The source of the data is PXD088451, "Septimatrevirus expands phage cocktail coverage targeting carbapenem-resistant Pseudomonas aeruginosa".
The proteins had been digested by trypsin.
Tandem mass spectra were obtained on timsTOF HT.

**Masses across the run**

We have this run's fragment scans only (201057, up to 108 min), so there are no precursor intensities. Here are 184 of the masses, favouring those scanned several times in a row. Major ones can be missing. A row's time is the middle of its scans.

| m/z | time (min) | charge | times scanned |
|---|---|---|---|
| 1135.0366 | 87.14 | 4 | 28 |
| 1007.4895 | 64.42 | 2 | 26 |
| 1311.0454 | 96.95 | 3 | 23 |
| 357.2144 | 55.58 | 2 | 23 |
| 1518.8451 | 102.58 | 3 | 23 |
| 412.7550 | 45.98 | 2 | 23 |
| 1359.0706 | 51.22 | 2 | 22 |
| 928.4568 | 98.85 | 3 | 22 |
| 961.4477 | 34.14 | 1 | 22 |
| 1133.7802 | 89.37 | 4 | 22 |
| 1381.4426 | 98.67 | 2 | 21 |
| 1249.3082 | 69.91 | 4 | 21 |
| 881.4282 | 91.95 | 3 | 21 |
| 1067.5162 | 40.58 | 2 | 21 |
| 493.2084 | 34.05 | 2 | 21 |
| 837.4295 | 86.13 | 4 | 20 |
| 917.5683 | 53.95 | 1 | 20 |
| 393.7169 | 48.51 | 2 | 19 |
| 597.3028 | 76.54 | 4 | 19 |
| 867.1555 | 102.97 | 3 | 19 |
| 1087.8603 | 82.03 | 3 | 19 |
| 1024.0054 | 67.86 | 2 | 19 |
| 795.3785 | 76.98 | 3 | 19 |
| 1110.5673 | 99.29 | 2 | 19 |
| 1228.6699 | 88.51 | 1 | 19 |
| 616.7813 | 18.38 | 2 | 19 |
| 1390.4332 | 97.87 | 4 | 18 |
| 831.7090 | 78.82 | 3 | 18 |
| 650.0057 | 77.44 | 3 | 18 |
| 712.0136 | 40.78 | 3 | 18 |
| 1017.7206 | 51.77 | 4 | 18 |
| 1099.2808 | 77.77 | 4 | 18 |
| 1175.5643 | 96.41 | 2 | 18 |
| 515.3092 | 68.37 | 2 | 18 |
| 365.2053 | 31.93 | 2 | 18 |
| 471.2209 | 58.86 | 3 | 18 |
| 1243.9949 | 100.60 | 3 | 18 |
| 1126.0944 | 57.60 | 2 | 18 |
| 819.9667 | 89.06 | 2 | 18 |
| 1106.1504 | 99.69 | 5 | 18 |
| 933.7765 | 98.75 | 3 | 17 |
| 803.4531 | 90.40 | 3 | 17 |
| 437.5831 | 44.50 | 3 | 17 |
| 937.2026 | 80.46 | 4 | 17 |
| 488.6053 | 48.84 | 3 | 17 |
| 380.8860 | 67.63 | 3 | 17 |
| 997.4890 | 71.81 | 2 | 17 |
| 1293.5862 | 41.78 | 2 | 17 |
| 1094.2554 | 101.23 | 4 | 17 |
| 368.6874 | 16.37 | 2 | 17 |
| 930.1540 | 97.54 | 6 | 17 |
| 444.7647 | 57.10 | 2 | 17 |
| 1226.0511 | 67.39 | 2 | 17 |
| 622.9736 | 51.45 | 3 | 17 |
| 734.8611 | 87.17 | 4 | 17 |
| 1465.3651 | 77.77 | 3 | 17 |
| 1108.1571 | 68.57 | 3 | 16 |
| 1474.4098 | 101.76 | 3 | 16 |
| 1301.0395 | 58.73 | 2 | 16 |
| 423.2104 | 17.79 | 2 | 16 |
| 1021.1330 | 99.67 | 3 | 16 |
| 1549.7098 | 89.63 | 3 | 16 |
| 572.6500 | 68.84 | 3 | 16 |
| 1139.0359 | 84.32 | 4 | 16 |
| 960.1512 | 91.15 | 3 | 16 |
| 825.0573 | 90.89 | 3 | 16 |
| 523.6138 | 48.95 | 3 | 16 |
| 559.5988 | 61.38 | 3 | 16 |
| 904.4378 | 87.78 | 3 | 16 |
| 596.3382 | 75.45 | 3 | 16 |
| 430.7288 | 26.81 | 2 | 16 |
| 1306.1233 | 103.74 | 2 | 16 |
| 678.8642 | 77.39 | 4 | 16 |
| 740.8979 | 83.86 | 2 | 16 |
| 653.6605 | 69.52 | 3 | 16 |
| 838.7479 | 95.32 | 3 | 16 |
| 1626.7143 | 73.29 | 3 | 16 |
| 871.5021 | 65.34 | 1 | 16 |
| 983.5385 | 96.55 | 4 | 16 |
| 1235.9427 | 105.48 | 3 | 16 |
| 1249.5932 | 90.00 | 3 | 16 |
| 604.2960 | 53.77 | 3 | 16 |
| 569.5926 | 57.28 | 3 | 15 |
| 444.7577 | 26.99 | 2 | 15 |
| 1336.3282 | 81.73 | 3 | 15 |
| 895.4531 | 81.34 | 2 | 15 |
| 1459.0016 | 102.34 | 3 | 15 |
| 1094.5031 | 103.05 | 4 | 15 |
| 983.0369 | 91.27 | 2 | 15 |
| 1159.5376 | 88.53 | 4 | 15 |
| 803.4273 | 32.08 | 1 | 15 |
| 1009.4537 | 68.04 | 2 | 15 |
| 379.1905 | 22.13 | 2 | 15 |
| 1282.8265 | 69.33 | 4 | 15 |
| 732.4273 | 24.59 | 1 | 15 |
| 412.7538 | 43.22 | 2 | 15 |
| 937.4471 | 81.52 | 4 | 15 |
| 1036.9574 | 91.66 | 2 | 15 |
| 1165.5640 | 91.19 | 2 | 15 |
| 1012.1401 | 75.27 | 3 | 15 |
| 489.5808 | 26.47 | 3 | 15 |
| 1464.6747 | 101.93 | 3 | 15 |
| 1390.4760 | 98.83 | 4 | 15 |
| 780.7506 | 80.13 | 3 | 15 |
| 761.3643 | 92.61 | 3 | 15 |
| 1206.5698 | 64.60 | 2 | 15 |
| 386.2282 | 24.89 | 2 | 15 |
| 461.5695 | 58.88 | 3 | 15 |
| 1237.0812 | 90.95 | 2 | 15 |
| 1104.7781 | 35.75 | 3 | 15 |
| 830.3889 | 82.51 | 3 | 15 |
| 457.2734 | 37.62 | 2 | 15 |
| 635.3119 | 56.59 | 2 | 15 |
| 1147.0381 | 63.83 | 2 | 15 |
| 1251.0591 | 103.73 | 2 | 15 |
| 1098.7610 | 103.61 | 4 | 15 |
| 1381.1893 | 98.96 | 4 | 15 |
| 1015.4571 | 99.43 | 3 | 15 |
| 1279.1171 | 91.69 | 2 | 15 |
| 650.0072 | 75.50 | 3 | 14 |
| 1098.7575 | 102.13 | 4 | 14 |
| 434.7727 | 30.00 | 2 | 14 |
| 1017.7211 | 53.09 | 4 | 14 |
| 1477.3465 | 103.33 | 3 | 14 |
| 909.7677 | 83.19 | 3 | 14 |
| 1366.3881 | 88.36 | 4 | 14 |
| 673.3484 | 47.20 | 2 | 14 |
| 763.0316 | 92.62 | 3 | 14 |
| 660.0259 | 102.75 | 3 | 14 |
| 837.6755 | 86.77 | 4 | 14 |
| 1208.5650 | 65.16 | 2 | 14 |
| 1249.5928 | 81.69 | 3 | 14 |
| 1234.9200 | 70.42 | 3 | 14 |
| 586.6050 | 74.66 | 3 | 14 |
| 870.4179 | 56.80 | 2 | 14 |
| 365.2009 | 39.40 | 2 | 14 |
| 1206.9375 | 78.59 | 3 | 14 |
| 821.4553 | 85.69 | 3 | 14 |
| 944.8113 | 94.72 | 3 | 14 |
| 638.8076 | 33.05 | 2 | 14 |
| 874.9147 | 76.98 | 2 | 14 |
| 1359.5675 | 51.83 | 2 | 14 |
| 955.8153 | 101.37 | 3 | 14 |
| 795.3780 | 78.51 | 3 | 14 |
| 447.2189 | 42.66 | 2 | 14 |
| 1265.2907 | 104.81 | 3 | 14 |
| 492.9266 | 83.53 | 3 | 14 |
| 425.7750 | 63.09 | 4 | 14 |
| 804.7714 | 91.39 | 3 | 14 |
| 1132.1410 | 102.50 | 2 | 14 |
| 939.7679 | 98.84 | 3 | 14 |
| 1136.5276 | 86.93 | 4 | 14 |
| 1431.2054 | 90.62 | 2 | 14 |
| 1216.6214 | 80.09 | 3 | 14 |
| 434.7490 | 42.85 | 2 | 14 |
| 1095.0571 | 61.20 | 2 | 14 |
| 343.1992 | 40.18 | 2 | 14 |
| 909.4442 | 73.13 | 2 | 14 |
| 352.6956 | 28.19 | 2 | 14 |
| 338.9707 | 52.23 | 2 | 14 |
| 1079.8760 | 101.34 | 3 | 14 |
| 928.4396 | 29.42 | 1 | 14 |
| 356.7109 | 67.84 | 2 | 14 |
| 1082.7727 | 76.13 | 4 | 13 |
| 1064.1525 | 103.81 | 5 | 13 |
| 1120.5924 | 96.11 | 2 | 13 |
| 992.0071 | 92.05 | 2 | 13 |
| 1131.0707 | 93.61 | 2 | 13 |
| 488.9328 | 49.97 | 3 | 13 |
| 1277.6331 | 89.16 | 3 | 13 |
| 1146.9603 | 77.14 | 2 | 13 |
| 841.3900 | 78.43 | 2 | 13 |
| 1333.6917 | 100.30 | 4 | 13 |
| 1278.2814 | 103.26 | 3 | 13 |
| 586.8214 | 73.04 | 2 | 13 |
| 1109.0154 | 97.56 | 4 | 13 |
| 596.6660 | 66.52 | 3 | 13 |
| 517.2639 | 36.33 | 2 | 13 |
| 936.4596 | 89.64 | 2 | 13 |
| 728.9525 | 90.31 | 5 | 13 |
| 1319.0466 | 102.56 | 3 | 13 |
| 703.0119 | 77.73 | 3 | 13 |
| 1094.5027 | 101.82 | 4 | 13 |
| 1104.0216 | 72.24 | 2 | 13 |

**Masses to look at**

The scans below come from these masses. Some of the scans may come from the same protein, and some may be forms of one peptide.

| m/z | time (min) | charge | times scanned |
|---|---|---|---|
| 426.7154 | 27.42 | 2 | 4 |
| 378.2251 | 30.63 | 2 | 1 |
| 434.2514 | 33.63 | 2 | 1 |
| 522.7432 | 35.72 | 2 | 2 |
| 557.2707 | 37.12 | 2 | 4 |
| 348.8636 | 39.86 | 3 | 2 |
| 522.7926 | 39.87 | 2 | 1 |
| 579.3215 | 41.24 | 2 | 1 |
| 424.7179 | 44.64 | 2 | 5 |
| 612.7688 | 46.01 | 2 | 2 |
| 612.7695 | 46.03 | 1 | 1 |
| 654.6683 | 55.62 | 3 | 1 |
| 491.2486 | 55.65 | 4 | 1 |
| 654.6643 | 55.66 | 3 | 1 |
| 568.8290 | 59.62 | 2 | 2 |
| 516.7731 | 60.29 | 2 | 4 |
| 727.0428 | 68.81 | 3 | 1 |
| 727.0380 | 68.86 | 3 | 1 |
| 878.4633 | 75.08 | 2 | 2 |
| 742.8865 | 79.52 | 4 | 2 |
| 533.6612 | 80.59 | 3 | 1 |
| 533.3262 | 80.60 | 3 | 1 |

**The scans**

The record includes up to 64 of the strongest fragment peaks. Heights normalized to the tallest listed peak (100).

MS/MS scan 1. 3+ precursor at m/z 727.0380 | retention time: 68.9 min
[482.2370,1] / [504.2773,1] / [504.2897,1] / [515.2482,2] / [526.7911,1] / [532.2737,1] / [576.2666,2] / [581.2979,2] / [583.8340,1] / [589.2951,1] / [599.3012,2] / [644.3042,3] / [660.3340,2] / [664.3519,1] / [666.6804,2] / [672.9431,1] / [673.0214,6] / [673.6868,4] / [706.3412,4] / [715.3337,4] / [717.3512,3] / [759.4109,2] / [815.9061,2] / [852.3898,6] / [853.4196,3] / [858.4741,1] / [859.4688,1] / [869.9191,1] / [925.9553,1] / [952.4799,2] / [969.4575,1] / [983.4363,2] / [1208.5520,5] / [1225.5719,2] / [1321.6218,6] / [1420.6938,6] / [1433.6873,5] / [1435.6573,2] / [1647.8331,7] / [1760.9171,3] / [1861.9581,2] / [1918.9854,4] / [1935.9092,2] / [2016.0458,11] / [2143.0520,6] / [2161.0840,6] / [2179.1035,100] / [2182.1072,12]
Labelled peaks: 515.2482 (y5) | 644.3042 (y6) | 715.3337 (y7) | 852.3898 (y8) | 983.4363 (y9) | 576.2666 (y11^2) | 1208.5520 (y12) | 1321.6218 (y13) | 1420.6938 (y14) | 1647.8331 (y16) | 1760.9171 (y17) | 1861.9581 (y18) | 1918.9854 (y19) | 2016.0458 (y20) | 532.2737 (b5) | 660.3340 (b6) | 759.4109 (b7) | 858.4741 (b8) | 925.9553 (b18^2) | 815.9061 (y16-NH3^2) | 2179.1035 (precursor)
Rank 1: YPGTIQVVIGPAMHAEGEGPR - very strong

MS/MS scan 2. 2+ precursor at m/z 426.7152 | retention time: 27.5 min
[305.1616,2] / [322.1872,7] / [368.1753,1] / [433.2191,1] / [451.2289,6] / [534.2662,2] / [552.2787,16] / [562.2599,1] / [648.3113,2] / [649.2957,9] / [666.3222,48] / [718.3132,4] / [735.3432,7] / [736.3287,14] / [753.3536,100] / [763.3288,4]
Labelled peaks: 322.1872 (y2) | 451.2289 (y3) | 552.2787 (y4) | 666.3222 (y5) | 753.3536 (y6) | 305.1616 (y2-NH3) | 433.2191 (y3-H2O) | 534.2662 (y4-H2O) | 648.3113 (y5-H2O) | 649.2957 (y5-NH3) | 735.3432 (y6-H2O) | 736.3287 (y6-NH3) | 368.1753 (y6-H2O^2)
Rank 1: VSNTEFR - very strong

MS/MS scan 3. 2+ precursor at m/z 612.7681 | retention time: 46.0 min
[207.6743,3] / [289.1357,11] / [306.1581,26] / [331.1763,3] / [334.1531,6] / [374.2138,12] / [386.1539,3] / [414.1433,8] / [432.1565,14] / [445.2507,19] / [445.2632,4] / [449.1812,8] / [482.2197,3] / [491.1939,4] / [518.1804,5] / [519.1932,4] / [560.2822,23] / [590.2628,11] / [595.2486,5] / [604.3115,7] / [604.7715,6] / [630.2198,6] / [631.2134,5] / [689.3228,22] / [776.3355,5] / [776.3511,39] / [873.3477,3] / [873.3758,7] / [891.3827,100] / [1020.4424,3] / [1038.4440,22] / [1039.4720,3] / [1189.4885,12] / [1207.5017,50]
Labelled peaks: 374.2138 (y4) | 445.2507 (y5) | 560.2822 (y6) | 689.3228 (y7) | 776.3511 (y8) | 891.3827 (y9) | 1038.4440 (y10) | 334.1531 (b2) | 449.1812 (b3) | 873.3758 (y9-H2O) | 1020.4424 (y10-H2O) | 306.1581 (a2)
Rank 1: WFDSEDAGAAR - very strong

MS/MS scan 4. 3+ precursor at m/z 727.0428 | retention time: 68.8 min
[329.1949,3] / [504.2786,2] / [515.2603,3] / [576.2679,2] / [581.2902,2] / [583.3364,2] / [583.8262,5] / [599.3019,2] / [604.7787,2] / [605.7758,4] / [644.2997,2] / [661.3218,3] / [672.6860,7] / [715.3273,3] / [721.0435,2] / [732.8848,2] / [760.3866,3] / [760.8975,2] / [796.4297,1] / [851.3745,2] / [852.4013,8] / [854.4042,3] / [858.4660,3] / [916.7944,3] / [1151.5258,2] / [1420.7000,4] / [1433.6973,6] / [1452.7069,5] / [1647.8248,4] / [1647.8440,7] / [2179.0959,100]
Same precursor as scan 1 and at about the same time. Recurring here: that scan's b8, y5, y6, y7, y8, y11^2, y14 and y16.
Labelled peaks: 329.1949 (y3) | 515.2603 (y5) | 644.2997 (y6) | 715.3273 (y7) | 852.4013 (y8) | 1151.5258 (y11) | 576.2679 (y11^2) | 604.7787 (y12^2) | 661.3218 (y13^2) | 1420.7000 (y14) | 760.3866 (y15^2) | 1647.8248 (y16) | 672.6860 (y20^3) | 858.4660 (b8) | 732.8848 (b14^2) | 721.0435 (precursor-H2O^3) | 2179.0959 (precursor)
Rank 1: YPGTIQVVIGPAMHAEGEGPR - very strong

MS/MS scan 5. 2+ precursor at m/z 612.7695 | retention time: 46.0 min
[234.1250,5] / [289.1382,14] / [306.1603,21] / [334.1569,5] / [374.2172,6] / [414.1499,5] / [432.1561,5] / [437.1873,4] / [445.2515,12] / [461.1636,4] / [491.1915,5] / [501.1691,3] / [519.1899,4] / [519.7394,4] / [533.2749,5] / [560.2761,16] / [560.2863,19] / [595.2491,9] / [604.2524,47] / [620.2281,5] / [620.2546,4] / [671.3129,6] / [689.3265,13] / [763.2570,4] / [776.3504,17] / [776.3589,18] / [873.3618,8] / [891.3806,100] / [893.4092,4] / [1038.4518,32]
The same precursor as scan 3 and at about the same time. The peaks in common include that scan's b2, y4, y5, y6, y7, y8, y9 and y10.
Labelled peaks: 374.2172 (y4) | 445.2515 (y5) | 560.2761 (y6) | 689.3265 (y7) | 776.3504 (y8) | 891.3806 (y9) | 1038.4518 (y10) | 334.1569 (b2) | 671.3129 (y7-H2O) | 873.3618 (y9-H2O) | 437.1873 (y9-H2O^2) | 306.1603 (a2) | 604.2524 (precursor-NH3^2)
Rank 1: WFDSEDAGAAR - very strong

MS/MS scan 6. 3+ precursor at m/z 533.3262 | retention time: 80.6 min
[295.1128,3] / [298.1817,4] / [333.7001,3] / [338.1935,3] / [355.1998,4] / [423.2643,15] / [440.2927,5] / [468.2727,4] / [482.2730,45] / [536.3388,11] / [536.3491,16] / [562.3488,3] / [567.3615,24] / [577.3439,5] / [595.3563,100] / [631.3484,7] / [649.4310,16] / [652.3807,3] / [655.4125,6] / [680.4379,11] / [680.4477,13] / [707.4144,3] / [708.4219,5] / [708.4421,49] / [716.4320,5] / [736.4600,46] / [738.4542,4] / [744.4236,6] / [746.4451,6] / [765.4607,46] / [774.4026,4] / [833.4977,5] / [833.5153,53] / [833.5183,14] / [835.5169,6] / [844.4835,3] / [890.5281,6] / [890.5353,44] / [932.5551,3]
Labelled peaks: 423.2643 (y3) | 536.3491 (y4) | 649.4310 (y5) | 736.4600 (y6) | 833.5153 (y7) | 890.5353 (y8) | 482.2730 (b4) | 595.3563 (b5) | 298.1817 (b5^2) | 708.4421 (b6) | 765.4607 (b7) | 577.3439 (b5-H2O) | 567.3615 (a5) | 680.4477 (a6) | 355.1998 (internal IGPS)
Rank 1: VRPELIGPSLLYLK - very strong

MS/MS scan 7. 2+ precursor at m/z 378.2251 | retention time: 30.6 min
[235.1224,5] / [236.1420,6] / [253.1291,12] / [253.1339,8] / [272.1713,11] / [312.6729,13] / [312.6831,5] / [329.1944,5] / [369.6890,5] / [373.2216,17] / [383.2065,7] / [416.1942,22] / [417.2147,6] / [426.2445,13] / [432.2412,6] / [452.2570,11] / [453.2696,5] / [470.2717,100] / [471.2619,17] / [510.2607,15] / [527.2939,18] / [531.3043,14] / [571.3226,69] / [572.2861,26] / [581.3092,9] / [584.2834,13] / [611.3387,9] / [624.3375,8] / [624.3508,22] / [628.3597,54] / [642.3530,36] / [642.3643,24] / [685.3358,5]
Labelled peaks: 272.1713 (y2) | 373.2216 (y3) | 470.2717 (y4) | 571.3226 (y5) | 642.3530 (y6) | 452.2570 (y4-H2O) | 624.3508 (y6-H2O) | 312.6729 (y6-H2O^2)
Rank 1: LATPTPR - very strong

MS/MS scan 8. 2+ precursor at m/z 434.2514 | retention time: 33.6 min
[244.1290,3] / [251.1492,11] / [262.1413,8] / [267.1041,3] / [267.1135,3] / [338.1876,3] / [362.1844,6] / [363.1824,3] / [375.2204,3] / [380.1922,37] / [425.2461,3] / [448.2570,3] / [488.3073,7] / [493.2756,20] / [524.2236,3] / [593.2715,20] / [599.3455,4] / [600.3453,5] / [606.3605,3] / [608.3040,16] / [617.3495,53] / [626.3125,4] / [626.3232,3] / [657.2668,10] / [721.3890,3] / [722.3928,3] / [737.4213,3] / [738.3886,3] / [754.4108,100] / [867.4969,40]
Labelled peaks: 262.1413 (y2) | 375.2204 (y3) | 488.3073 (y4) | 617.3495 (y5) | 754.4108 (y6) | 251.1492 (b2) | 380.1922 (b3) | 493.2756 (b4) | 606.3605 (b5) | 721.3890 (b6) | 244.1290 (y2-H2O) | 599.3455 (y5-H2O) | 362.1844 (b3-H2O) | 425.2461 (precursor-H2O^2) | 867.4969 (precursor)
Rank 1: LHEILDK - very strong

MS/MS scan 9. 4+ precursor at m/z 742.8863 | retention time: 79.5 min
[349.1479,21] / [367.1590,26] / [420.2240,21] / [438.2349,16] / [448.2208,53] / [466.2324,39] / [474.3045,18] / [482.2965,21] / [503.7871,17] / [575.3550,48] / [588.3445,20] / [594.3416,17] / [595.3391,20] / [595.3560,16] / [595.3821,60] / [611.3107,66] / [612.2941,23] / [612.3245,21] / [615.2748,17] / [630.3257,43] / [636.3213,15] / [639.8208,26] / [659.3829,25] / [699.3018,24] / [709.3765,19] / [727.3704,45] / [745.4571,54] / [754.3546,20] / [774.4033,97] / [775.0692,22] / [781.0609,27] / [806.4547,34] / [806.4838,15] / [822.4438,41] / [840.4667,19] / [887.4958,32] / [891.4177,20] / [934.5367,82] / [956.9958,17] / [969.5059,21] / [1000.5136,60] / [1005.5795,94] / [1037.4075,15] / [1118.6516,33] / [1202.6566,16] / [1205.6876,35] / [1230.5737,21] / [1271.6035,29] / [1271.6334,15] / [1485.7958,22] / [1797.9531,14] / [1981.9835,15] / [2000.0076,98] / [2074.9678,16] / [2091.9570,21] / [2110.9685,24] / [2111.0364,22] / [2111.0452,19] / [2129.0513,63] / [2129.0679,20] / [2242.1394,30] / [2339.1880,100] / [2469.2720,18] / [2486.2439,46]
Labelled peaks: 474.3045 (y4) | 575.3550 (y5) | 745.4571 (y7) | 806.4547 (y15^2) | 1797.9531 (y17) | 956.9958 (y18^2) | 2000.0076 (y19) | 1000.5136 (y19^2) | 2129.0513 (y20) | 2242.1394 (y21) | 2339.1880 (y22) | 2486.2439 (y23) | 630.3257 (b6) | 727.3704 (b7) | 840.4667 (b8) | 969.5059 (b9) | 2110.9685 (b20) | 1981.9835 (y19-H2O) | 2111.0364 (y20-H2O) | 367.1590 (b4-NH3) | 466.2324 (b5-NH3) | 612.3245 (b6-H2O) | 709.3765 (b7-H2O) | 822.4438 (b8-H2O)
Rank 1: QPGTVFPLESDGEPVHDFASLGLTAK[Carbamidomethyl]AK - very weak

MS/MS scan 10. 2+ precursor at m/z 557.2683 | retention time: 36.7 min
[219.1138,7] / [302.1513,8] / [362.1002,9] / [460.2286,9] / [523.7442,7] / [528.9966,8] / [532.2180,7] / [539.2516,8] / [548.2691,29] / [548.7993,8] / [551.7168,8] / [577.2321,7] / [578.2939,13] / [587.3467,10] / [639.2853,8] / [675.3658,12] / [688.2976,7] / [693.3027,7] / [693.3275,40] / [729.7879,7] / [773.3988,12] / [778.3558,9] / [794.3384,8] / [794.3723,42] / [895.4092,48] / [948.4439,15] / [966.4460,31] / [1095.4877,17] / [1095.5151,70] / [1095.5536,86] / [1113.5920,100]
Labelled peaks: 578.2939 (y5) | 693.3275 (y6) | 794.3723 (y7) | 895.4092 (y8) | 966.4460 (y9) | 219.1138 (b2) | 948.4439 (y9-H2O) | 302.1513 (b3-H2O) | 548.2691 (precursor-H2O^2)
Rank 1: FATTDMTAQK - very strong

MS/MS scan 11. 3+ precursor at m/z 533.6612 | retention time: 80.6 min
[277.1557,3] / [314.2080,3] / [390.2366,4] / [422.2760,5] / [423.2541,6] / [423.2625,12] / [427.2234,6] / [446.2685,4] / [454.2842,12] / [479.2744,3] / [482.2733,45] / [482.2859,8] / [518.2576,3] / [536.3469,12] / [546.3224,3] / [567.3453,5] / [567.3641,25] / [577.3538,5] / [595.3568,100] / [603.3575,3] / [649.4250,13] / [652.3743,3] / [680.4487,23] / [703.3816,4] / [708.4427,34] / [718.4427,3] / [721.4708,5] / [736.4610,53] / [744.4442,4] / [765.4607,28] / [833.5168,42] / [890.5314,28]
Labelled peaks: 423.2625 (y3) | 536.3469 (y4) | 649.4250 (y5) | 736.4610 (y6) | 833.5168 (y7) | 890.5314 (y8) | 482.2733 (b4) | 595.3568 (b5) | 708.4427 (b6) | 765.4607 (b7) | 718.4427 (y6-H2O) | 577.3538 (b5-H2O) | 423.2541 (b8-NH3^2) | 567.3641 (a5) | 680.4487 (a6) | 277.1557 (internal LY) | 314.2080 (internal SLL) | 390.2366 (internal LLY)
Rank 1: VRPELIGPSLLYLK via the M+1 peak - very strong

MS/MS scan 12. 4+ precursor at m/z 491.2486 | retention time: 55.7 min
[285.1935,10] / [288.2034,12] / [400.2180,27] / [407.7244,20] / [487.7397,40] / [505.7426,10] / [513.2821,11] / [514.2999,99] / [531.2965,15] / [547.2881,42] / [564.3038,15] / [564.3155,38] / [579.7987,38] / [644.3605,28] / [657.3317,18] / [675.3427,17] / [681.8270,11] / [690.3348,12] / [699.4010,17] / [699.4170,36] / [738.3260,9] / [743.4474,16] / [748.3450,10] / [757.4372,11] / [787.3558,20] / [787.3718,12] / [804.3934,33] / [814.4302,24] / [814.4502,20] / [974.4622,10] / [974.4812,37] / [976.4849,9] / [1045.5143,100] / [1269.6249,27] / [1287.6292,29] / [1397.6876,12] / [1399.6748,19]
Labelled peaks: 288.2034 (y2) | 514.2999 (y4) | 699.4170 (y6) | 814.4502 (y7) | 407.7244 (y7^2) | 974.4812 (y8) | 487.7397 (y8^2) | 1045.5143 (y9) | 579.7987 (y10^2) | 1287.6292 (y11) | 285.1935 (b3) | 400.2180 (b4) | 547.2881 (b5) | 675.3427 (b6) | 804.3934 (b7) | 1269.6249 (y11-H2O) | 1397.6876 (y12-H2O) | 657.3317 (b6-H2O) | 787.3558 (b7-NH3)
Rank 1: KGVDFQEIAC[Carbamidomethyl]DGKPELR - very strong

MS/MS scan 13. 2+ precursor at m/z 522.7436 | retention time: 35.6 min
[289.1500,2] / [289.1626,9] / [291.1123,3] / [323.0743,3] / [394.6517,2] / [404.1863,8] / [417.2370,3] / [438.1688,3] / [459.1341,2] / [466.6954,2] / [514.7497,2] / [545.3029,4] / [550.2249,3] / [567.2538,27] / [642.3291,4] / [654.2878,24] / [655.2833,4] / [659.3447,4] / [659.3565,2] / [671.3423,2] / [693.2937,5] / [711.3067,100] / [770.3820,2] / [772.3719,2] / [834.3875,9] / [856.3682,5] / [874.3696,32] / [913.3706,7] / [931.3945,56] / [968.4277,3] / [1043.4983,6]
Labelled peaks: 289.1626 (y2) | 404.1863 (y3) | 567.2538 (y4) | 654.2878 (y5) | 711.3067 (y6) | 874.3696 (y7) | 931.3945 (y8) | 550.2249 (y4-NH3) | 693.2937 (y6-H2O) | 856.3682 (y7-H2O)
Rank 1: LGYGSYDNR - very strong

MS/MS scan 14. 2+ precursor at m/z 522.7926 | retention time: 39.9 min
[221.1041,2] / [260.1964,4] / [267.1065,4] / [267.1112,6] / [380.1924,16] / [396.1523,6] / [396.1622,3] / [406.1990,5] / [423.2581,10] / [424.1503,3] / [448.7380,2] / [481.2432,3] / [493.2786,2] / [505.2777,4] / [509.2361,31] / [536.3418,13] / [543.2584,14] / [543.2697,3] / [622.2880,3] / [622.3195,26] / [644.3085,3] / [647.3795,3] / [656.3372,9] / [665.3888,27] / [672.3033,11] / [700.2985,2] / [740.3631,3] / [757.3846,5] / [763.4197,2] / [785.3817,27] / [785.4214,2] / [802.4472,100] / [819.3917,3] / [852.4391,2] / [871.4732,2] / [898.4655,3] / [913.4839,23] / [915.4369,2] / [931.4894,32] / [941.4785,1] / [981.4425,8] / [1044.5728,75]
Labelled peaks: 260.1964 (y2) | 423.2581 (y3) | 536.3418 (y4) | 665.3888 (y5) | 802.4472 (y6) | 931.4894 (y7) | 380.1924 (b3) | 509.2361 (b4) | 622.3195 (b5) | 785.3817 (b6) | 898.4655 (b7) | 647.3795 (y5-H2O) | 785.4214 (y6-NH3) | 913.4839 (y7-H2O) | 481.2432 (a4) | 757.3846 (a6) | 1044.5728 (precursor) | 267.1065 (internal EH) | 396.1523 (internal EHE) | 406.1990 (internal EIY) | 543.2584 (internal HEIY)
Rank 1: IEHEIYIK - very strong

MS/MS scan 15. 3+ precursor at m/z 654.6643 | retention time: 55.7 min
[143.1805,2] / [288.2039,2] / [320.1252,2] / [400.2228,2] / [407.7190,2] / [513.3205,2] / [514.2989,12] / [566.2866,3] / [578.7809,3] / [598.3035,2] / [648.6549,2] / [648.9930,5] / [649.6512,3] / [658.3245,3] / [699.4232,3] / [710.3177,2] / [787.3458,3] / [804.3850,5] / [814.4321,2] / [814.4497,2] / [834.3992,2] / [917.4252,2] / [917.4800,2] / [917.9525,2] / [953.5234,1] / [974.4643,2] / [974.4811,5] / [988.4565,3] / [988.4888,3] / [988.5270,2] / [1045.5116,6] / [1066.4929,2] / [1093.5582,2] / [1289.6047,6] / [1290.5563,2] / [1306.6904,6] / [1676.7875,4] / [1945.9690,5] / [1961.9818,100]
Same neutral mass as scan 12, in a different charge state and at about the same time. The peaks in common include scan 12's b7, y2, y4, y6, y7, y7^2, y8 and y9.
Labelled peaks: 288.2039 (y2) | 514.2989 (y4) | 699.4232 (y6) | 814.4497 (y7) | 407.7190 (y7^2) | 974.4643 (y8) | 1045.5116 (y9) | 400.2228 (b4) | 804.3850 (b7) | 917.4800 (b8) | 988.5270 (b9) | 658.3245 (b6-NH3) | 648.6549 (precursor-H2O^3) | 648.9930 (precursor-NH3^3) | 1961.9818 (precursor)
Rank 1: KGVDFQEIAC[Carbamidomethyl]DGKPELR - very strong

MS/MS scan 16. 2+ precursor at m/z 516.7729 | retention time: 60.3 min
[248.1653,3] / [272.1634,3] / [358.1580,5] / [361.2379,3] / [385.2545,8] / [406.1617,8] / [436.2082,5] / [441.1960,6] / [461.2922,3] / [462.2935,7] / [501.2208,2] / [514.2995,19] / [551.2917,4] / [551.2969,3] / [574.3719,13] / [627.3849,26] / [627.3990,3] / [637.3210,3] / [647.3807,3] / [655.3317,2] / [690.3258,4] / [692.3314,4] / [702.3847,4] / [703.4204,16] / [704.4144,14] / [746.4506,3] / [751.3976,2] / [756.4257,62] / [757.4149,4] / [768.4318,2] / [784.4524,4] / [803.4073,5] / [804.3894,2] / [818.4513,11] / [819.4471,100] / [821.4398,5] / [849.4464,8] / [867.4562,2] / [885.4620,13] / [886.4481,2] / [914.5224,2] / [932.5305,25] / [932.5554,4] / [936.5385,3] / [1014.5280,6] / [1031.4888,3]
Labelled peaks: 385.2545 (y3) | 514.2995 (y4) | 627.3849 (y5) | 756.4257 (y6) | 885.4620 (y7) | 406.1617 (b3) | 867.4562 (y7-H2O) | 501.2208 (internal EELE)
Rank 1: FEELEIPR - very strong

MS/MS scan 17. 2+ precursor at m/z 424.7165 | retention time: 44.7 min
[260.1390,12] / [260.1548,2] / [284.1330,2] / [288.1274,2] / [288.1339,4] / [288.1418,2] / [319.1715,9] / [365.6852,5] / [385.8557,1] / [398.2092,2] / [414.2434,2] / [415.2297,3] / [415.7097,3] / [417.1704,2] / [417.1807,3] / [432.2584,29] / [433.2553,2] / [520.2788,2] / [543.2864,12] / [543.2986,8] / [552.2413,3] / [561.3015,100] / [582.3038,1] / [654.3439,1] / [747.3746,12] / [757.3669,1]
Labelled peaks: 319.1715 (y3) | 432.2584 (y4) | 561.3015 (y5) | 747.3746 (y6) | 288.1339 (b2) | 417.1807 (b3) | 414.2434 (y4-H2O) | 415.2297 (y4-NH3) | 543.2864 (y5-H2O) | 365.6852 (y6-NH3^2) | 260.1390 (a2) | 415.7097 (precursor-H2O^2)
Rank 1: TWELGSR - very strong

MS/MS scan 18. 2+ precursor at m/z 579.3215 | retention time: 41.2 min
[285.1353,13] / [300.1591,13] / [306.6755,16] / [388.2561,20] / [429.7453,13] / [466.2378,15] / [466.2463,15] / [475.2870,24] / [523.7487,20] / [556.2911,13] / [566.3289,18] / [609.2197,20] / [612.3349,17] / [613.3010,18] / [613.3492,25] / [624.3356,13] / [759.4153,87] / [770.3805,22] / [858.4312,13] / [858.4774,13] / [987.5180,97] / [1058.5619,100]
Labelled peaks: 388.2561 (y4) | 475.2870 (y5) | 612.3349 (y6) | 306.6755 (y6^2) | 759.4153 (y7) | 858.4774 (y8) | 429.7453 (y8^2) | 987.5180 (y9) | 1058.5619 (y10) | 300.1591 (b3) | 770.3805 (b7) | 285.1353 (internal FH)
Rank 1: VAEVFHSVAAK - very strong

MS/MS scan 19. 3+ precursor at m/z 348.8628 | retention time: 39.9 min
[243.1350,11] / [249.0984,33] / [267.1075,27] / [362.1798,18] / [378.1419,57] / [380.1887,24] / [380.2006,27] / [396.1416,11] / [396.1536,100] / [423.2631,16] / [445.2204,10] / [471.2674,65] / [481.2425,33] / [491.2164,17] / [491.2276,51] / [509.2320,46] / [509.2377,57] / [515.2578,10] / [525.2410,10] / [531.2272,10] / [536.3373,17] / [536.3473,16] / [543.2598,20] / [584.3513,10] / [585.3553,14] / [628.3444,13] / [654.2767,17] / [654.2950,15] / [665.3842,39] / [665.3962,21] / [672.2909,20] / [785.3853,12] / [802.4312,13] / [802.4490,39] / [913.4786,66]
The same neutral mass as scan 14, at another charge and at about the same time. The peaks in common include that scan's b4, b6, y3, y4, y5 and y6.
Labelled peaks: 423.2631 (y3) | 536.3473 (y4) | 665.3842 (y5) | 802.4490 (y6) | 243.1350 (b2) | 509.2377 (b4) | 785.3853 (b6) | 913.4786 (y7-H2O) | 362.1798 (b3-H2O) | 491.2276 (b4-H2O) | 481.2425 (a4) | 378.1419 (internal EHE-H2O) | 396.1536 (internal EHE) | 543.2598 (internal HEIY)
Rank 1: IEHEIYIK - very strong

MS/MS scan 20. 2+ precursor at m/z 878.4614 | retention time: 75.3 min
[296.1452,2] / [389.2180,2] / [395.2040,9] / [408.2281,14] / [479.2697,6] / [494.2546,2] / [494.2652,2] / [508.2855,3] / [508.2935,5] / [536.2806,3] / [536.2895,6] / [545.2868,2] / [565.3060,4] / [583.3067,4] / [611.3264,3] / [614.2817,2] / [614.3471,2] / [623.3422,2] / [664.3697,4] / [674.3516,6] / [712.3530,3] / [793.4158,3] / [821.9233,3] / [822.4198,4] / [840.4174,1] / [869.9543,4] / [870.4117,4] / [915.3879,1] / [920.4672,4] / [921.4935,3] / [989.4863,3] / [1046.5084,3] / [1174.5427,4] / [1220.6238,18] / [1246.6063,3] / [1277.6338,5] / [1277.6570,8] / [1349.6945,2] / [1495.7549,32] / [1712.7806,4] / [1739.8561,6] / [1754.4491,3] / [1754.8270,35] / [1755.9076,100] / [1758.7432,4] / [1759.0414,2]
Labelled peaks: 395.2040 (y3) | 508.2855 (y4) | 565.3060 (y5) | 664.3697 (y6) | 793.4158 (y7) | 921.4935 (y8) | 1220.6238 (y11) | 1277.6570 (y12) | 1495.7549 (y14) | 821.9233 (y15^2) | 408.2281 (b3) | 479.2697 (b4) | 536.2895 (b5) | 508.2935 (a5) | 869.9543 (precursor-NH3^2) | 1755.9076 (precursor) | 822.4198 (y15^2 isotope)
Rank 1: IFFAGPTTQEVGIGYR - very strong

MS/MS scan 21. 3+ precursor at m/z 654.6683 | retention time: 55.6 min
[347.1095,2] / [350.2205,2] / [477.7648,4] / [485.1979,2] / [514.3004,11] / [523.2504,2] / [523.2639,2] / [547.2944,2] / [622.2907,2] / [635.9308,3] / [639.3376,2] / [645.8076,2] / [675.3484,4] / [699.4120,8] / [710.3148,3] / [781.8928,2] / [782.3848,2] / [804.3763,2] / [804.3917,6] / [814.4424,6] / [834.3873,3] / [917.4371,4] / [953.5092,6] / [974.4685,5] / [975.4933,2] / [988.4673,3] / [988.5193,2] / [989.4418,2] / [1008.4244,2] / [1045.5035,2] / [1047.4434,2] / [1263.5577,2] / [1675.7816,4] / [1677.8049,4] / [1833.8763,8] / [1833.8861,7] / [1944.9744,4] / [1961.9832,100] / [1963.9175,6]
Same precursor as scan 15 and at about the same time. The peaks in common include that scan's b7, b9, y4, y6, y7, y8 and y9.
Labelled peaks: 514.3004 (y4) | 699.4120 (y6) | 814.4424 (y7) | 974.4685 (y8) | 1045.5035 (y9) | 523.2639 (y9^2) | 781.8928 (y13^2) | 1677.8049 (y14) | 1833.8763 (y16) | 917.4371 (y16^2) | 547.2944 (b5) | 675.3484 (b6) | 804.3917 (b7) | 988.5193 (b9) | 1263.5577 (b11) | 1961.9832 (precursor)
Rank 1: KGVDFQEIAC[Carbamidomethyl]DGKPELR - very strong

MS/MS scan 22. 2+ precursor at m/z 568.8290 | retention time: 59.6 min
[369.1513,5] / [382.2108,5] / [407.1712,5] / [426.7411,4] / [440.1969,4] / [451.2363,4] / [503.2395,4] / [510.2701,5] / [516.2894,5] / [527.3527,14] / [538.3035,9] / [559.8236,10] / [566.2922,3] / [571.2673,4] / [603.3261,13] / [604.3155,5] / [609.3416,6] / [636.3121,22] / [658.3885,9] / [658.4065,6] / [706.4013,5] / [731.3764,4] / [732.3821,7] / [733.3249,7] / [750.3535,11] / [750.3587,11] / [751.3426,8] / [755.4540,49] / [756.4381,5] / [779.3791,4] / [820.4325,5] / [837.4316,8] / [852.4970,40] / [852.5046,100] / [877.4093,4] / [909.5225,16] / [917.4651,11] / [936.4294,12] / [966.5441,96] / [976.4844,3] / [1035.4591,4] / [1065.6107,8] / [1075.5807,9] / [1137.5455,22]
Labelled peaks: 527.3527 (y5) | 658.3885 (y6) | 755.4540 (y7) | 852.5046 (y8) | 909.5225 (y9) | 966.5441 (y10) | 1065.6107 (y11) | 382.2108 (b5) | 820.4325 (b9) | 559.8236 (precursor-H2O^2) | 609.3416 (internal PMPLAV)
Rank 1: AVGGPPMPLAVK - very strong

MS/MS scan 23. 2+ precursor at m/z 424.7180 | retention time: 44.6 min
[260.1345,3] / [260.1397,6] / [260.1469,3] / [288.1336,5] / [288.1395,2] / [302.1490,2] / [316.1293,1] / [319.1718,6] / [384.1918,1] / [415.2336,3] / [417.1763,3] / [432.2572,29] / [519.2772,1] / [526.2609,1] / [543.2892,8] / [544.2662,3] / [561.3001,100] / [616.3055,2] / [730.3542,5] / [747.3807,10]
Same precursor as scan 17 and at about the same time. Shared peaks include that scan's b2, b3, y3, y4, y5 and y6.
Labelled peaks: 319.1718 (y3) | 432.2572 (y4) | 561.3001 (y5) | 747.3807 (y6) | 288.1336 (b2) | 417.1763 (b3) | 302.1490 (y3-NH3) | 415.2336 (y4-NH3) | 543.2892 (y5-H2O) | 544.2662 (y5-NH3) | 730.3542 (y6-NH3) | 260.1397 (a2) | 316.1293 (internal WE)
Rank 1: TWELGSR - very strong

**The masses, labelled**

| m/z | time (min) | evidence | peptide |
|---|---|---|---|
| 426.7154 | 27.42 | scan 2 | VSNTEFR |
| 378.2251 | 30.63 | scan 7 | LATPTPR |
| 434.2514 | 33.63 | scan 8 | LHEILDK |
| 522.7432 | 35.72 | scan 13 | LGYGSYDNR |
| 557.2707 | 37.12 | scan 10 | FATTDMTAQK |
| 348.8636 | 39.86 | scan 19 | IEHEIYIK |
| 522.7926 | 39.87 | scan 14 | IEHEIYIK |
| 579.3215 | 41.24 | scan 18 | VAEVFHSVAAK |
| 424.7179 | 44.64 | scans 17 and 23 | TWELGSR |
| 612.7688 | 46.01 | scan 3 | WFDSEDAGAAR |
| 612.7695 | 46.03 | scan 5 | WFDSEDAGAAR |
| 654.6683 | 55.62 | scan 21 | KGVDFQEIAC[Carbamidomethyl]DGKPELR |
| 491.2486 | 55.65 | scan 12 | KGVDFQEIAC[Carbamidomethyl]DGKPELR |
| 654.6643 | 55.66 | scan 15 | KGVDFQEIAC[Carbamidomethyl]DGKPELR |
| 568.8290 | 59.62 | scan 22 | AVGGPPMPLAVK |
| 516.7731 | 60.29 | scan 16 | FEELEIPR |
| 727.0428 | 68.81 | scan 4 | YPGTIQVVIGPAMHAEGEGPR |
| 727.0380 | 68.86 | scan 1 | YPGTIQVVIGPAMHAEGEGPR |
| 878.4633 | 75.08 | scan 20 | IFFAGPTTQEVGIGYR |
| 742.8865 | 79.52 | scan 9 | QPGTVFPLESDGEPVHDFASLGLTAK[Carbamidomethyl]AK (only a guess) |
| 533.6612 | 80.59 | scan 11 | VRPELIGPSLLYLK via the M+1 peak |
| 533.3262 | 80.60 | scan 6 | VRPELIGPSLLYLK |